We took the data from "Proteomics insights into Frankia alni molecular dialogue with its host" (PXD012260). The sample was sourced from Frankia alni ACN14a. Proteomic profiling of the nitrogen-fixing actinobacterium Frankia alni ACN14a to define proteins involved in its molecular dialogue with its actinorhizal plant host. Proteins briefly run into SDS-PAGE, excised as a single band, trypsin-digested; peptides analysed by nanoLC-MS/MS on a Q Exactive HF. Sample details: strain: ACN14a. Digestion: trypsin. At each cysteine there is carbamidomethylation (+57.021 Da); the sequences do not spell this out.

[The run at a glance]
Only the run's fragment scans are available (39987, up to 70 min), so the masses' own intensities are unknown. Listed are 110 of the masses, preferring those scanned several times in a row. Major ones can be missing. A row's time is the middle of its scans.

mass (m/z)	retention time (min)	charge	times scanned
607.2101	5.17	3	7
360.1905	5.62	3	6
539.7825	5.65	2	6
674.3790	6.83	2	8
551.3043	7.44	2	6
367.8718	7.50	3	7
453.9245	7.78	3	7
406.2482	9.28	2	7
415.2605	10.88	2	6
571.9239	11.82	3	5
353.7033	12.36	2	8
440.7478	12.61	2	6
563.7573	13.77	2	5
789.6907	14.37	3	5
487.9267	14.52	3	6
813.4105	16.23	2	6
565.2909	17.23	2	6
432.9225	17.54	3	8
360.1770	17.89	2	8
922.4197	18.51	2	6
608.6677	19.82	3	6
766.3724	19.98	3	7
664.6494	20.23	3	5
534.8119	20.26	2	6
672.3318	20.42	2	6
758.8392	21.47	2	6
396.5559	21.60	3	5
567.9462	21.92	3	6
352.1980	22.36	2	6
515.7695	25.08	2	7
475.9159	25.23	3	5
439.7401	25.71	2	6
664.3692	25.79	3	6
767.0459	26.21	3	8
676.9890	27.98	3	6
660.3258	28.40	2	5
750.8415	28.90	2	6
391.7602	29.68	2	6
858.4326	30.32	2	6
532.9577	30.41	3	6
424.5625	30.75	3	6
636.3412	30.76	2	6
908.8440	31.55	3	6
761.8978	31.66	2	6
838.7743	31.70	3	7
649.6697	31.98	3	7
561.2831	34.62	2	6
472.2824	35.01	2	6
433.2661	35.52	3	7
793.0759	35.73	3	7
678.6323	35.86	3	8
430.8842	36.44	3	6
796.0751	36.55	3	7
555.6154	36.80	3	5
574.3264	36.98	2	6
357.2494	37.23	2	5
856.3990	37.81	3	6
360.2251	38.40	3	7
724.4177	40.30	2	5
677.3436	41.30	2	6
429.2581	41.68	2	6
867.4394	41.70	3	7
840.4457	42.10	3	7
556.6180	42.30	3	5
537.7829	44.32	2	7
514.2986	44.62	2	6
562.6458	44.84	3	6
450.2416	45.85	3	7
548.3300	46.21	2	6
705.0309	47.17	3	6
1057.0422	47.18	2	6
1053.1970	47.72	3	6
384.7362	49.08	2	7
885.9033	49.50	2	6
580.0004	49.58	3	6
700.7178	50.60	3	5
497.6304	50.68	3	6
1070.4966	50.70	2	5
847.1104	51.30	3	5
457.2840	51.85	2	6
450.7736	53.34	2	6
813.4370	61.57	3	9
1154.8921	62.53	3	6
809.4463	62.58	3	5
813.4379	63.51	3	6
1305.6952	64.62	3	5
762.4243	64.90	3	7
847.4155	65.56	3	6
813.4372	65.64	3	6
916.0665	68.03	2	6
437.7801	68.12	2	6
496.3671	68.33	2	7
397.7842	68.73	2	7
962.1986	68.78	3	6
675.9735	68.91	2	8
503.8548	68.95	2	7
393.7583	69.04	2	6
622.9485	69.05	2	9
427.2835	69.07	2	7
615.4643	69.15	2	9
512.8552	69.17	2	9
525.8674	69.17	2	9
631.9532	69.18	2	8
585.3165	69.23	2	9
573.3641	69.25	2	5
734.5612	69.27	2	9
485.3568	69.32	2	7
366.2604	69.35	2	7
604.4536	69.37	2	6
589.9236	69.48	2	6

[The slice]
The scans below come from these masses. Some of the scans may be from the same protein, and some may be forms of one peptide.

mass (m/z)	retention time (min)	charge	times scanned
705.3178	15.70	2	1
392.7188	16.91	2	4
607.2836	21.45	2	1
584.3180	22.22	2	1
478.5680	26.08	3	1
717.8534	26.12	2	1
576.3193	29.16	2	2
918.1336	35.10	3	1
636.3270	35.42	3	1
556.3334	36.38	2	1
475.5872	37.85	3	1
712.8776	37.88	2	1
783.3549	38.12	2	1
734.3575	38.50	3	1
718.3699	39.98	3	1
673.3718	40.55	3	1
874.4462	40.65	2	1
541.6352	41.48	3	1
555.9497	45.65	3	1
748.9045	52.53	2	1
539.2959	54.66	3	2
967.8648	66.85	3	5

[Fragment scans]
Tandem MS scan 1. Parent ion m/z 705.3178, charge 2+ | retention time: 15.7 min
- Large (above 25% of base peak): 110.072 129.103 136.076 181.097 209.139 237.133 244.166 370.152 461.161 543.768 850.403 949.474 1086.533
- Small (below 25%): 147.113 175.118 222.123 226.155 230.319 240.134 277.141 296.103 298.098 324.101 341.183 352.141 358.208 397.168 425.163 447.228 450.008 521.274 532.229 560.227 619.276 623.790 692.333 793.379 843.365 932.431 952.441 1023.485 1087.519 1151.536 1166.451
Leading candidate: YCHVGTGNYNPK 99%
Fragment annotation: {"H immonium": 110.072, "y1-H2O": 129.103, "Y immonium": 136.076, "y1": 147.113, "int HV-CO": 209.139, "y2-H2O": 226.155, "int HV": 237.133, "y2": 244.166, "a2": 296.103, "int CH": 298.098, "b2": 324.101, "y3-NH3": 341.183, "y3": 358.208, "int CHV": 397.168, "b3": 461.161, "y4": 521.274, "y10++": 543.768, "b4": 560.227, "y11++": 623.790, "y6": 692.333, "y7": 793.379, "y8": 850.403, "y9-NH3": 932.431, "y9": 949.474, "y10": 1086.533, "b10": 1166.451}

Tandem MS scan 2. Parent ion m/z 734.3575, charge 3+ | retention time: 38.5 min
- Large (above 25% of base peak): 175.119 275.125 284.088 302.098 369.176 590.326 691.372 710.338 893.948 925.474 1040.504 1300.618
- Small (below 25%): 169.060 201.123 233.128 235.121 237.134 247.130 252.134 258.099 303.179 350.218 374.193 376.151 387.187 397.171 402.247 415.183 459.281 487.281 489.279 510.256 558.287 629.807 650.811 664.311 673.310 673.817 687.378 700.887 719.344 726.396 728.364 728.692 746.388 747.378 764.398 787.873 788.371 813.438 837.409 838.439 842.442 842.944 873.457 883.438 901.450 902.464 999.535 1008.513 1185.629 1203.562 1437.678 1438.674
Leading candidate: EGDILVHHPYDSFTTSVQR 99%
Fragment annotation: {"b2-H2O": 169.060, "y1": 175.119, "int HP": 235.121, "int VH": 237.134, "int HH-CO": 247.130, "int HH": 275.125, "b3-H2O": 284.088, "b3": 302.098, "y2": 303.179, "int LVH": 350.218, "int VHH": 374.193, "int PYD": 376.151, "a4": 387.187, "b4-H2O": 397.171, "y3": 402.247, "b4": 415.183, "int LVHH": 487.281, "y4": 489.279, "b5-H2O": 510.256, "y5": 590.326, "y11++": 650.811, "b12-H2O++": 673.310, "b12-H2O++ iso1": 673.817, "y6": 691.372, "y12-H2O++": 710.338, "y12++": 719.344, "parent-H2O+++": 728.364, "parent-NH3+++": 728.692, "b7-H2O": 746.388, "b7": 764.398, "y13++": 787.873, "y13++ iso1": 788.371, "y14++": 837.409, "y7": 838.439, "a8": 873.457, "b8-H2O": 883.438, "y15++": 893.948, "b8": 901.450, "y8": 925.474, "y9": 1040.504, "y10": 1203.562, "y11": 1300.618, "y12": 1437.678, "y12 iso1": 1438.674}

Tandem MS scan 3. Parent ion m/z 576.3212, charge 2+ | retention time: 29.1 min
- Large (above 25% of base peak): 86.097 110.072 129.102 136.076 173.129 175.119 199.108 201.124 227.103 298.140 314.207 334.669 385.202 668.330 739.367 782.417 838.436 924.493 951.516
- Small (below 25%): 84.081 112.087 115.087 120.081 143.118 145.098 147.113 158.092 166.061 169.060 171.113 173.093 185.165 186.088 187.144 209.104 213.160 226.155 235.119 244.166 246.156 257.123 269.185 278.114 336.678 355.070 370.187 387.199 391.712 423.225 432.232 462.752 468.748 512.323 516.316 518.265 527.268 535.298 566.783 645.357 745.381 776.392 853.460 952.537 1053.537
Leading candidate: SLLVAPQHMR 99%
Fragment annotation: {"L/I immonium": 86.097, "H immonium": 110.072, "R-NH3 immonium": 112.087, "int VA-CO": 143.118, "y1-NH3": 158.092, "int VA": 171.113, "a2": 173.129, "y1": 175.119, "int LV-CO": 185.165, "b2": 201.124, "int LV": 213.160, "b3": 314.207, "y5++": 334.669, "y6++": 370.187, "y5": 668.330, "y6": 739.367, "y7": 838.436, "y8": 951.516}

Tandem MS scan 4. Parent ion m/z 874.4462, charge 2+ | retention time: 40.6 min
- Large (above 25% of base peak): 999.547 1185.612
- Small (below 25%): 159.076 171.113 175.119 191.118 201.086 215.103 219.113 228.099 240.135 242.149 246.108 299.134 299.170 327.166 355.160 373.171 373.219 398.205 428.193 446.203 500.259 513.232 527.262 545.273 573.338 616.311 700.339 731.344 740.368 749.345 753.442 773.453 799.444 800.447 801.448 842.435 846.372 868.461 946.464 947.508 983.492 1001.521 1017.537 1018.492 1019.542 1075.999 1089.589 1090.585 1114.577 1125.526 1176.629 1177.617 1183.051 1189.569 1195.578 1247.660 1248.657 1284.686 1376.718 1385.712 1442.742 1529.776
Leading candidate: FASGTVADPETVTVPTR 99%
Fragment annotation: {"int AS": 159.076, "int VA": 171.113, "y1": 175.119, "a2": 191.118, "b2": 219.113, "int SGT-H2O": 228.099, "int SGT": 246.108, "y3": 373.219, "b5-H2O": 446.203, "b6-H2O": 545.273, "y5": 573.338, "b7-H2O": 616.311, "b8-H2O": 731.344, "b8": 749.345, "y7": 773.453, "y9": 999.547, "y10": 1114.577, "y11": 1185.612, "y12": 1284.686, "y13": 1385.712, "y14": 1442.742, "y15": 1529.776}

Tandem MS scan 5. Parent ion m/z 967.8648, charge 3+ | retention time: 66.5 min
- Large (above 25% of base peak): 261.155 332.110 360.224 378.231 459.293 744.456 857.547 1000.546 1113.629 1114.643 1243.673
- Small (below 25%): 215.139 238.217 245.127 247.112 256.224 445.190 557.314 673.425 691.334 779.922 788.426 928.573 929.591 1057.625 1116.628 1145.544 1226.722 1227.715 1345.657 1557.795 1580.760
Leading candidate: unknown
Seems to contain ions of: VM(+15.99)QTSKPLVIISEDVEGEALATLVVNK (3+), giving b2 247.112, y2 261.155, y3 360.224, y4 459.293, y6 673.425, y8 857.547, b9 1000.546, y10 1057.625, b10 1113.629, y11 1114.643, b11 1226.722

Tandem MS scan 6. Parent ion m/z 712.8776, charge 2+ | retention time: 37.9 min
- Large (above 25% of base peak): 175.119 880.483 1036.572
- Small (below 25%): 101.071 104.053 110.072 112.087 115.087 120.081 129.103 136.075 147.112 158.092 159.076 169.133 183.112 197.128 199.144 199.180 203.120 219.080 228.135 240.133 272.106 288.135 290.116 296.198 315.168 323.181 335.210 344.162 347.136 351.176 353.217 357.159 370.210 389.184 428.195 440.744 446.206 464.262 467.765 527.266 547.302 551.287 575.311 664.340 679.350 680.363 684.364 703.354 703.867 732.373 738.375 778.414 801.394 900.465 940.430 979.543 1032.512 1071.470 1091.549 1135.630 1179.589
Leading candidate: ASMVGVPVHCLVR 99%
Fragment annotation: {"M immonium": 104.053, "H immonium": 110.072, "R-NH3 immonium": 112.087, "y1-NH3": 158.092, "b2": 159.076, "int VP-CO": 169.133, "y1": 175.119, "int VP": 197.128, "int SM": 219.080, "b3-H2O": 272.106, "int MVG": 288.135, "b3": 290.116, "int VPV": 296.198, "int VGVP": 353.217, "b4": 389.184, "b5-H2O": 428.195, "y7++": 440.744, "b5": 446.206, "b6-H2O": 527.266, "y4": 547.302, "y5": 684.364, "parent-H2O++": 703.867, "y7": 880.483, "y8": 979.543, "y9": 1036.572, "y10": 1135.630}

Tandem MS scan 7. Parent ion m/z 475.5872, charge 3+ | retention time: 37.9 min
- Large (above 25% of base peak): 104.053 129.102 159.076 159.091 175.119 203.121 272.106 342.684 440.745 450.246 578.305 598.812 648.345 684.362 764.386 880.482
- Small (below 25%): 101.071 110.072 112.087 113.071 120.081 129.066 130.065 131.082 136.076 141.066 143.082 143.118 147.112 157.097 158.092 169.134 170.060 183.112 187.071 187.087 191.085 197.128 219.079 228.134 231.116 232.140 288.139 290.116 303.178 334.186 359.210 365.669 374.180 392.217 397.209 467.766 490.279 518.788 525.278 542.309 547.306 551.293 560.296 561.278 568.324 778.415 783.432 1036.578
Same neutral mass as scan 6, at another charge and at about the same time. Recurring here: that scan's b2, b3, y1, y4, y5, y7, y7++ and y9.
Leading candidate: ASMVGVPVHCLVR 99%
Fragment annotation: {"M immonium": 104.053, "H immonium": 110.072, "R-NH3 immonium": 112.087, "int VG-CO": 129.102, "a2": 131.082, "b2-H2O": 141.066, "int VG": 157.097, "y1-NH3": 158.092, "b2": 159.076, "int VP-CO": 169.134, "y1": 175.119, "int SM-CO": 191.085, "int VP": 197.128, "int MV-CO": 203.121, "int SM": 219.079, "int MV": 231.116, "b3-H2O": 272.106, "int MVG": 288.139, "b3": 290.116, "int PVH": 334.186, "y5++": 342.684, "y6++": 392.217, "y7++": 440.745, "y8++": 490.279, "y9++": 518.788, "y4": 547.306, "y10++": 568.324, "y5": 684.362, "y6": 783.432, "y7": 880.482, "y9": 1036.578}

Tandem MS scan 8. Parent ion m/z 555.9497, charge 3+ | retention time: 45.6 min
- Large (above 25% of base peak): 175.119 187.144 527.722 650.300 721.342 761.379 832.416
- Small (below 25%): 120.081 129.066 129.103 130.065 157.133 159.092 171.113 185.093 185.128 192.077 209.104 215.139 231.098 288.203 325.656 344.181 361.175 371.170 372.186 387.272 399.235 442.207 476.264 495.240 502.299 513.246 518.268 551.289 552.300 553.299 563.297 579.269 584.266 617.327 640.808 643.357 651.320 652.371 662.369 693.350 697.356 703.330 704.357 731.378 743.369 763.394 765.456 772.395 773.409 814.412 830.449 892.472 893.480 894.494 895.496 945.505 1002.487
Leading candidate: AHPSWAALAGSDDVLR 99%
Fragment annotation: {"int AG": 129.066, "int AL-CO": 157.133, "W immonium": 159.092, "y1": 175.119, "int PS": 185.093, "int AL": 185.128, "b2": 209.104, "y2": 288.203, "b6++": 325.656, "b7++": 361.175, "int PSW": 371.170, "y7-H2O++": 372.186, "y3": 387.272, "int PSWA": 442.207, "y4": 502.299, "int PSWAA": 513.246, "b5": 579.269, "y5": 617.327, "b6": 650.300, "a7": 693.350, "b7-H2O": 703.330, "y6": 704.357, "b7": 721.342, "y7-H2O": 743.369, "y7": 761.379, "y8-H2O": 814.412, "y8": 832.416, "y9": 945.505}

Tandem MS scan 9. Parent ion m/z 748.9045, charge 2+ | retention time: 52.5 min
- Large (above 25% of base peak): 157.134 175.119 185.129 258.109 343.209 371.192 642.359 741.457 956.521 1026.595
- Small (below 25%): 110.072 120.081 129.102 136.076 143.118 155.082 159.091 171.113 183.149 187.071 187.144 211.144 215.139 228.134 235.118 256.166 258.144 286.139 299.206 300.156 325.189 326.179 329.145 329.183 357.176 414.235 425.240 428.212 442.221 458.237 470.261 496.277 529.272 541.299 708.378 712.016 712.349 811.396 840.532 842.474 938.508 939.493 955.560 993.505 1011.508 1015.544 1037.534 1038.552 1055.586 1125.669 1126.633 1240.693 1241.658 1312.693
Leading candidate: ALADAVNTVLADPAR 99%
Fragment annotation: {"int AV-CO": 143.118, "a2": 157.134, "int AV": 171.113, "y1": 175.119, "b2": 185.129, "int AD": 187.071, "b3": 256.166, "int ADA": 258.109, "int DAV": 286.139, "int LAD": 300.156, "y3-NH3": 326.179, "y3": 343.209, "int ADAV": 357.176, "b4": 371.192, "int VNTV": 414.235, "y4": 458.237, "y5": 529.272, "b6": 541.299, "y6": 642.359, "y8": 842.474, "y9-H2O": 938.508, "y9-NH3": 939.493, "y9": 956.521, "y10-NH3": 1038.552, "y10": 1055.586, "y11": 1126.633, "y12": 1241.658, "y13": 1312.693}

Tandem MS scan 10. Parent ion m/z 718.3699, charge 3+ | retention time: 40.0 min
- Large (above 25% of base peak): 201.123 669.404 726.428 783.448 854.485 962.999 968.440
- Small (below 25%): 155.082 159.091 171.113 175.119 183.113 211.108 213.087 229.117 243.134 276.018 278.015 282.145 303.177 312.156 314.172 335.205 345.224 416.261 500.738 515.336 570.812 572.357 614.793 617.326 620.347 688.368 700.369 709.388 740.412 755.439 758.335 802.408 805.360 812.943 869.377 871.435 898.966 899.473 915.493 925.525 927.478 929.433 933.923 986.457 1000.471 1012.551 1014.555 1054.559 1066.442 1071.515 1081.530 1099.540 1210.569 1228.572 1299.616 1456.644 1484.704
Leading candidate: EVAGGDDRSVLEAAGGPGVAAVR 99%
Fragment annotation: {"int GP": 155.082, "int VA": 171.113, "y1": 175.119, "a2": 201.123, "b2-H2O": 211.108, "b2": 229.117, "int LE": 243.134, "b3-H2O": 282.145, "int LEA": 314.172, "y7++": 335.205, "y3": 345.224, "y4": 416.261, "y5": 515.336, "y6": 572.357, "b12++": 614.793, "y7": 669.404, "y8": 726.428, "y16++": 755.439, "y9": 783.448, "y17++": 812.943, "y10": 854.485, "b9-H2O": 869.377, "y19++": 898.966, "y11": 925.525, "y20++": 927.478, "y21++": 962.999, "b10-H2O": 968.440, "b10": 986.457, "y12": 1054.559, "b11-H2O": 1081.530, "b11": 1099.540, "b12-H2O": 1210.569, "b12": 1228.572, "b13": 1299.616, "b16": 1484.704}
Likely co-fragmented peptide: KDSRFPAPLQVINAPTGSGAK (3+), giving y7 617.326, y8 688.368, y9 802.408, b8 899.473, y10 915.493, y11 1014.555

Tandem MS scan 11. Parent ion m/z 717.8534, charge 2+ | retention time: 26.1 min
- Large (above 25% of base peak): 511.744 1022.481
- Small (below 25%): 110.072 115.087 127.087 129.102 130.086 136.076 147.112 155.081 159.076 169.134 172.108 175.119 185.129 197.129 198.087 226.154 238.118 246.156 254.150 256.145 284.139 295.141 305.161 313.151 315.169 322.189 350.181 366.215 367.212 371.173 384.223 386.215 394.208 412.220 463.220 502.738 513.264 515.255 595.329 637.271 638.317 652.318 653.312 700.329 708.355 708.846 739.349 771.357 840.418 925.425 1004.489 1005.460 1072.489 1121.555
Leading candidate: GTGPVPWSHEPNR at M+1 99%
Fragment annotation: {"H immonium": 110.072, "int GP-CO": 127.087, "int GP": 155.081, "b2": 159.076, "int PV-CO": 169.134, "y1": 175.119, "int PV": 197.129, "b3-H2O": 198.087, "int GPV": 254.150, "int PW-CO": 256.145, "int PW": 284.139, "b4-H2O": 295.141, "b4": 313.151, "int PWS": 371.173, "a5": 384.223, "y3": 386.215, "b5-H2O": 394.208, "b5": 412.220, "y7++": 463.220, "y8-H2O++": 502.738, "y8++": 511.744, "y4": 515.255, "int PWSHE": 637.271, "y11++": 638.317, "y5": 652.318, "y6": 739.349, "y7": 925.425, "y8-NH3": 1005.460, "y8": 1022.481, "y9": 1121.555}

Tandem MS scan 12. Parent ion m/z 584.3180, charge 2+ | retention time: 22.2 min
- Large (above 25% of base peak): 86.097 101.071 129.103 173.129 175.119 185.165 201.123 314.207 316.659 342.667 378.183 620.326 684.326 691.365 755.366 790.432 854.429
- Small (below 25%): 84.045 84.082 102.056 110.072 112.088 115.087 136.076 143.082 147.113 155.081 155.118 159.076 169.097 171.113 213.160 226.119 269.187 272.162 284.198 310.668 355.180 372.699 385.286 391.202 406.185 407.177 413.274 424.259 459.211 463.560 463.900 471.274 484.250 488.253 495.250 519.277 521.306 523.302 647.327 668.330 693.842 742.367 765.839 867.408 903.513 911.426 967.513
Compared with scan 3, this peptide measures about 15.99 Da heavier. The peaks in common include that scan's b2, b3 and y1. Moved by the same mass, divided by the ion's charge: scan 3's y5 to 684.326, y5++ to 342.667, y6 to 755.366, y6++ to 378.183, y7 to 854.429.
Leading candidate: SLLVAPQHM(+15.99)R 99%
Fragment annotation: {"Q-NH3 immonium": 84.045, "L/I immonium": 86.097, "Q immonium": 101.071, "H immonium": 110.072, "R-NH3 immonium": 112.088, "int AP": 169.097, "int VA": 171.113, "a2": 173.129, "y1": 175.119, "int LV-CO": 185.165, "b2": 201.123, "int LV": 213.160, "int PQ": 226.119, "int LVA": 284.198, "y5-CH4SO++": 310.668, "b3": 314.207, "y5++": 342.667, "y6++": 378.183, "b4": 413.274, "y3": 459.211, "b9-H2O++": 488.253, "y5-CH4SO": 620.326, "y5": 684.326, "y6-CH4SO": 691.365, "y6": 755.366, "y7-CH4SO": 790.432, "y7": 854.429, "y8-CH4SO": 903.513, "y8": 967.513}

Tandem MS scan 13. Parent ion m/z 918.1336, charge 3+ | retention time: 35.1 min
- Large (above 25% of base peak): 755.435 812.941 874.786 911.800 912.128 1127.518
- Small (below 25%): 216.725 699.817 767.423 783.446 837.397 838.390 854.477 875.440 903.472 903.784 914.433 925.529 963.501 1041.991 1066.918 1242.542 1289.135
Leading candidate: EAGGQREVAGGDDRSVLEAAGGPGVAAVR at M+1 90%
Fragment annotation: {"b14++": 699.817, "y16++": 755.435, "y9": 783.446, "y17++": 812.941, "y10": 854.477, "y28+++": 874.786, "parent-H2O+++": 911.800, "parent-NH3+++": 912.128, "y11": 925.529, "b22++": 1041.991, "b12": 1127.518, "b13": 1242.542, "b28++": 1289.135}

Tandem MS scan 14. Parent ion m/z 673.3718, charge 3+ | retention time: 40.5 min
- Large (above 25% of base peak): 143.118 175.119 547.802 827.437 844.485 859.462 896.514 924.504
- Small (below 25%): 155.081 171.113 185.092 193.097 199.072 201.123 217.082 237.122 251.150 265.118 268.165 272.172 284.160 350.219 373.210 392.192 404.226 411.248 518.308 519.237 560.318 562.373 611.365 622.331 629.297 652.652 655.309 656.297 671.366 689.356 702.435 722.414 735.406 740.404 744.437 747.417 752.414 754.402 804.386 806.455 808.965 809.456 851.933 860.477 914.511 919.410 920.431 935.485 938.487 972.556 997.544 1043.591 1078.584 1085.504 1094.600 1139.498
Leading candidate: GICALRPGVPGLSETVHVR 99%
Fragment annotation: {"a2": 143.118, "int PG": 155.081, "b2": 171.113, "y1": 175.119, "int SE-H2O": 199.072, "int LS": 201.123, "int SE": 217.082, "int PGL": 268.165, "y3": 411.248, "y10++": 547.802, "y5": 611.365, "b6": 671.366, "y6": 740.404, "y15++": 808.965, "y7": 827.437, "y16++": 844.485, "a9": 896.514, "b9": 924.504, "y9": 997.544, "b11": 1078.584, "y10": 1094.600}
Likely co-fragmented peptide: TALHGLATIGYDDEGVQTR (3+), giving y3 404.226, y5 560.318, y6 689.356, y7 804.386, y8 919.410, y10 1139.498

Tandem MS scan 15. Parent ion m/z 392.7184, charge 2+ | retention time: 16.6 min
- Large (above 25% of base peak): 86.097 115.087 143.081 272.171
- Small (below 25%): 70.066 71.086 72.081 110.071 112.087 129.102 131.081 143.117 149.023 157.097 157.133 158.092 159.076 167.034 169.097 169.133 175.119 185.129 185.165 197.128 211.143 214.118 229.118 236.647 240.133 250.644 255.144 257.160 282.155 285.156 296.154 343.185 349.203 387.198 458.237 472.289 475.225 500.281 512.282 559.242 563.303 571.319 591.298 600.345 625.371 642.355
Leading candidate: AAAAIDPR 99%
Fragment annotation: {"P immonium": 70.066, "L/I immonium": 86.097, "R-NH3 immonium": 112.087, "a2": 115.087, "b2": 143.081, "int AI-CO": 157.133, "y1-NH3": 158.092, "y1": 175.119, "int AI": 185.129, "b3": 214.118, "int ID": 229.118, "y4++": 250.644, "y2-NH3": 255.144, "a4": 257.160, "y2": 272.171, "b4": 285.156, "y3": 387.198, "y4": 500.281, "y5": 571.319, "y6": 642.355}

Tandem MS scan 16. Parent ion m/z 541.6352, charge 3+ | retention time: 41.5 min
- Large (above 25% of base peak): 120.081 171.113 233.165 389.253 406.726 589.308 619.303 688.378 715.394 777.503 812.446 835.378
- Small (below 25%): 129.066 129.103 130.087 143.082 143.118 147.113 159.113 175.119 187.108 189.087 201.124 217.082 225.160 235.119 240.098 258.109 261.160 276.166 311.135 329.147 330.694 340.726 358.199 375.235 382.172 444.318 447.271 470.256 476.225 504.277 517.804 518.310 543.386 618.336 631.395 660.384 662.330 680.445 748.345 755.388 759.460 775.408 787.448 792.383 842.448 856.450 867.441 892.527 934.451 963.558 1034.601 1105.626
Leading candidate: FIEQAAADPHVLAIK 99%
Fragment annotation: {"F immonium": 120.081, "y1-H2O": 129.103, "y1-NH3": 130.087, "y1": 147.113, "a2": 233.165, "int AAD": 258.109, "b2": 261.160, "int EQA-H2O": 311.135, "int EQA": 329.147, "y6++": 340.726, "y7++": 389.253, "y4": 444.318, "int PHVL": 447.271, "y10++": 517.804, "int PHVLA": 518.310, "y5": 543.386, "int PHVLAI": 631.395, "y6": 680.445, "y7": 777.503, "y8": 892.527, "y9": 963.558, "y10": 1034.601}
Likely co-fragmented peptide: GRFDLVVSEDEVTR (3+), giving y1 175.119, y2 276.166, y3 375.235, b4 476.225, y4 504.277, b5 589.308, y5 619.303, b6 688.378, y6 748.345, b7 787.448, y7 835.378, y8 934.451

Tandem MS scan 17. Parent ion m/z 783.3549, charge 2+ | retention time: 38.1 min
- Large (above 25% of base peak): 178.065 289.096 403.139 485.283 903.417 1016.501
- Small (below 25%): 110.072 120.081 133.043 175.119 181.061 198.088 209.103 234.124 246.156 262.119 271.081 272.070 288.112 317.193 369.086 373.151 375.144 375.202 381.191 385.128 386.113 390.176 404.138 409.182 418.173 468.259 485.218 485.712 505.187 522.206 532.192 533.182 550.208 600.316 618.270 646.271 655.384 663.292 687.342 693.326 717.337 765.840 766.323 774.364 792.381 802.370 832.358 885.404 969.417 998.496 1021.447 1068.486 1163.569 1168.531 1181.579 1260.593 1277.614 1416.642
Leading candidate: CQNFLTDSDPAAAR 99%
Fragment annotation: {"F immonium": 120.081, "a1": 133.043, "y1": 175.119, "int NF-CO": 234.124, "y2": 246.156, "int NF": 262.119, "b2-NH3": 272.070, "b2": 289.096, "y3": 317.193, "a3": 375.144, "int NFL": 375.202, "b3-H2O": 385.128, "b3-NH3": 386.113, "int QNF": 390.176, "b3": 403.139, "y5-NH3": 468.259, "y5": 485.283, "b4-H2O": 532.192, "b4-NH3": 533.182, "b4": 550.208, "b5-NH3": 646.271, "b5": 663.292, "y7": 687.342, "y8": 802.370, "y9-H2O": 885.404, "y9": 903.417, "y10-H2O": 998.496, "y10": 1016.501, "y11": 1163.569, "y12-NH3": 1260.593, "y12": 1277.614}

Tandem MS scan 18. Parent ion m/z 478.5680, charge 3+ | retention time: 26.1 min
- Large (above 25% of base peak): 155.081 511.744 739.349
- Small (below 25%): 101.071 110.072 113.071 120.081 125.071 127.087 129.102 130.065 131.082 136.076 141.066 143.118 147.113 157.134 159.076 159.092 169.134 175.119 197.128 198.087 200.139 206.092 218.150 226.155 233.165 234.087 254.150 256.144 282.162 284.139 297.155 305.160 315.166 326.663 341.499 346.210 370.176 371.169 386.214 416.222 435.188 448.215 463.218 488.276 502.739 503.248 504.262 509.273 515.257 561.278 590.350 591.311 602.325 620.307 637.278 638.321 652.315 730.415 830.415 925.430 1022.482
Leading candidate: GTGPVPWSHEPNR 99%
Fragment annotation: {"H immonium": 110.072, "int GP-CO": 127.087, "a2": 131.082, "b2-H2O": 141.066, "int GP": 155.081, "b2": 159.076, "W immonium": 159.092, "int PV-CO": 169.134, "y1": 175.119, "int PV": 197.128, "b3-H2O": 198.087, "int GPV": 254.150, "int PW-CO": 256.144, "int PW": 284.139, "y5++": 326.663, "y6++": 370.176, "int PWS": 371.169, "y3": 386.214, "y7++": 463.218, "y8-H2O++": 502.739, "b6": 509.273, "y8++": 511.744, "y4": 515.257, "y9++": 561.278, "y11++": 638.321, "y5": 652.315, "y6": 739.349, "y7": 925.430, "y8": 1022.482}

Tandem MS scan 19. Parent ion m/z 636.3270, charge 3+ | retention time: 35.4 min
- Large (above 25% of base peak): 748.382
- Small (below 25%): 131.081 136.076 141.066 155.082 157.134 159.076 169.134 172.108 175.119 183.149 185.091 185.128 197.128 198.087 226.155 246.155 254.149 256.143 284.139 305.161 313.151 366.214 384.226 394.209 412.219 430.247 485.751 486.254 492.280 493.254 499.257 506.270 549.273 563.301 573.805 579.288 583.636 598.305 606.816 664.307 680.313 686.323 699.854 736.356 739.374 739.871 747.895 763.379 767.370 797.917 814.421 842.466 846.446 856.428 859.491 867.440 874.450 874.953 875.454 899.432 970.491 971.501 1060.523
Against scan 18, this peptide measures about 473.28 Da heavier. The peaks in common include scan 18's b2 and y1. Shifted by that mass, divided by the ion's charge: that scan's y3 to 859.491 (y7 here), y5++ to 563.301 (y9++ here), y6++ to 606.816 (y10++ here), y7++ to 699.854 (y11++ here), y8++ to 748.382 (y12++ here).
Leading candidate: GTGPVPWSHEPNRGFLR 99%
Fragment annotation: {"a2": 131.081, "b2-H2O": 141.066, "int GP": 155.082, "b2": 159.076, "int PV-CO": 169.134, "y1": 175.119, "int PV": 197.128, "b3-H2O": 198.087, "int GPV": 254.149, "int PW-CO": 256.143, "int PW": 284.139, "b4": 313.151, "a5": 384.226, "b5-H2O": 394.209, "b5": 412.219, "y7++": 430.247, "y8-NH3++": 486.254, "y9++": 563.301, "y15+++": 583.636, "y10-NH3++": 598.305, "y10++": 606.816, "y11++": 699.854, "y12-H2O++": 739.374, "y12-NH3++": 739.871, "y12++": 748.382, "y13++": 797.917, "y7-NH3": 842.466, "y14++": 846.446, "y7": 859.491, "y15++": 874.953, "y15++ iso1": 875.454, "y8-NH3": 971.501}

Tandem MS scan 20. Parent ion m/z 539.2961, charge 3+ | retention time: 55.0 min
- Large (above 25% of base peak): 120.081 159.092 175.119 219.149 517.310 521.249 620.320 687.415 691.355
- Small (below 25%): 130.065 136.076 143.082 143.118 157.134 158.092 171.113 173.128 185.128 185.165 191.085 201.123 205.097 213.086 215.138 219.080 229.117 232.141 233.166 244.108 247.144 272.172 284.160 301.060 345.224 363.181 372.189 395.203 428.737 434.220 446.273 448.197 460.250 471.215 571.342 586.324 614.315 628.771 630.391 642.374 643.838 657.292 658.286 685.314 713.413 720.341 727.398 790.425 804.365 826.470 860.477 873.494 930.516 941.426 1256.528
Leading candidate: IAIESAAAVVAVSAGMR 90%
Fragment annotation: {"a2": 157.134, "y1-NH3": 158.092, "y1": 175.119, "b2": 185.128, "y3": 363.181, "y4": 434.220, "y5": 521.249, "y6": 620.320, "y7": 691.355, "b8": 727.398, "y8": 790.425, "b9": 826.470}

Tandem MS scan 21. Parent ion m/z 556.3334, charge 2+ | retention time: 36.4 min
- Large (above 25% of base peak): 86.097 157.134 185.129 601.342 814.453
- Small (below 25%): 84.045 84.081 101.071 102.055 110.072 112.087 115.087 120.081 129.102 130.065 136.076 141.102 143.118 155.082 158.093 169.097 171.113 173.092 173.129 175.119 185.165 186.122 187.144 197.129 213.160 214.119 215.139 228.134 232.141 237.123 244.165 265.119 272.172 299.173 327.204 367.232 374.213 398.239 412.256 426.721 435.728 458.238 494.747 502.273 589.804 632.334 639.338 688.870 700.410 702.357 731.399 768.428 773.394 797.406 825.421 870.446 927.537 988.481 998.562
Leading candidate: LAINVVQQAR 99%
Fragment annotation: {"Q-NH3 immonium": 84.045, "L/I immonium": 86.097, "Q immonium": 101.071, "R-NH3 immonium": 112.087, "a2": 157.134, "y1-NH3": 158.093, "y1": 175.119, "b2": 185.129, "int NV-CO": 186.122, "int NV": 214.119, "int IN": 228.134, "int AIN": 299.173, "int INV": 327.204, "y3": 374.213, "int AINV": 398.239, "b4": 412.256, "y4": 502.273, "y5": 601.342, "y6": 700.410, "y7": 814.453, "y8": 927.537}

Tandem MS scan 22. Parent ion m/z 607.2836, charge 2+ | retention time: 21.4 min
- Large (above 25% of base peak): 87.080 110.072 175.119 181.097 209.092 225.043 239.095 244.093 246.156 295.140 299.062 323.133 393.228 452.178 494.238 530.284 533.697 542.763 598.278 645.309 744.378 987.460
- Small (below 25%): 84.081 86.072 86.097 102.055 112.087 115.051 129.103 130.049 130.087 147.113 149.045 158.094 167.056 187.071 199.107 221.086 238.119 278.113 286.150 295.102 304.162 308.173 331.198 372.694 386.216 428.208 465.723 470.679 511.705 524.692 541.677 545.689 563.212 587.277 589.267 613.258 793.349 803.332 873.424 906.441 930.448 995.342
Leading candidate: EPGGEVDHFAR 99%
Fragment annotation: {"a1": 102.055, "H immonium": 110.072, "R-NH3 immonium": 112.087, "int GG": 115.051, "y1-NH3": 158.094, "y1": 175.119, "int GE": 187.071, "a2": 199.107, "b2-H2O": 209.092, "int GGE": 244.093, "y2": 246.156, "b4-H2O": 323.133, "y6++": 372.694, "y3": 393.228, "y7-H2O++": 428.208, "b5-H2O": 452.178, "y8++": 465.723, "y9++": 494.238, "y4": 530.284, "y10++": 542.763, "parent-H2O++": 598.278, "y5": 645.309, "y6": 744.378, "b8-H2O": 803.332, "y7": 873.424, "y8": 930.448, "y9": 987.460}

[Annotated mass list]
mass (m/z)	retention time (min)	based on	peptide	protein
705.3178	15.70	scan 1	YCHVGTGNYNPK	ppk
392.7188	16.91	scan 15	AAAAIDPR	Glycosyl transferase (Q0RH39)
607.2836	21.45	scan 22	EPGGEVDHFAR	ppk
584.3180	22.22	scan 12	SLLVAPQHM(+15.99)R	ppk
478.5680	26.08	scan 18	GTGPVPWSHEPNR	DUF3151 domain-containing protein (Q0RBA4)
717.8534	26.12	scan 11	GTGPVPWSHEPNR at M+1	DUF3151 domain-containing protein (Q0RBA4)
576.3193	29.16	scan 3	SLLVAPQHMR	ppk
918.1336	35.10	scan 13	EAGGQREVAGGDDRSVLEAAGGPGVAAVR at M+1	Glycosyl transferase (Q0RH39)
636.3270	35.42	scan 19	GTGPVPWSHEPNRGFLR	DUF3151 domain-containing protein (Q0RBA4)
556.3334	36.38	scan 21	LAINVVQQAR	Carboxylesterase/lipase (Q0RNI0)
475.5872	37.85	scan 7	ASMVGVPVHCLVR	ppk
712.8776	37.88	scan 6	ASMVGVPVHCLVR	ppk
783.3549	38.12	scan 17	CQNFLTDSDPAAAR	DUF3151 domain-containing protein (Q0RBA4)
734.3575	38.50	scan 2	EGDILVHHPYDSFTTSVQR	ppk
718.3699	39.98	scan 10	EVAGGDDRSVLEAAGGPGVAAVR	Glycosyl transferase (Q0RH39)
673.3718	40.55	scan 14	GICALRPGVPGLSETVHVR	ppk
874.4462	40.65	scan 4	FASGTVADPETVTVPTR	Carboxylesterase/lipase (Q0RNI0)
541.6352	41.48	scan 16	FIEQAAADPHVLAIK	ppk
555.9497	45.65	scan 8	AHPSWAALAGSDDVLR	Glycosyl transferase (Q0RH39)
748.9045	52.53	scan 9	ALADAVNTVLADPAR	Glycosyl transferase (Q0RH39)
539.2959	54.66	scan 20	IAIESAAAVVAVSAGMR	Glycosyl transferase (Q0RH39)
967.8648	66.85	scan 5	unknown	-

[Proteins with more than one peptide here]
- Scans 1, 2, 3, 6, 7, 12, 14, 16 and 22: 7 peptides of Polyphosphate kinase (ppk, Q0RDL0). These scans cover residues 194-204, 378-411, 493-504, 543-552 and 593-624 of its 728 residues.
- Scans 4 and 21: 2 peptides of Carboxylesterase/lipase (FRAAL2259, Q0RNI0). These scans cover residues 34-50 and 154-163 of its 315 residues.
- Scans 8, 9, 10, 13, 15 and 20: 6 peptides of Glycosyl transferase (FRAAL4552, Q0RH39). These scans cover residues 45-89, 160-176, 242-249 and 355-369 of its 404 residues.
- Scans 11, 17, 18 and 19: 3 peptides of DUF3151 domain-containing protein (FRAAL6659, Q0RBA4). These scans cover residues 94-110 and 131-144 of its 151 residues.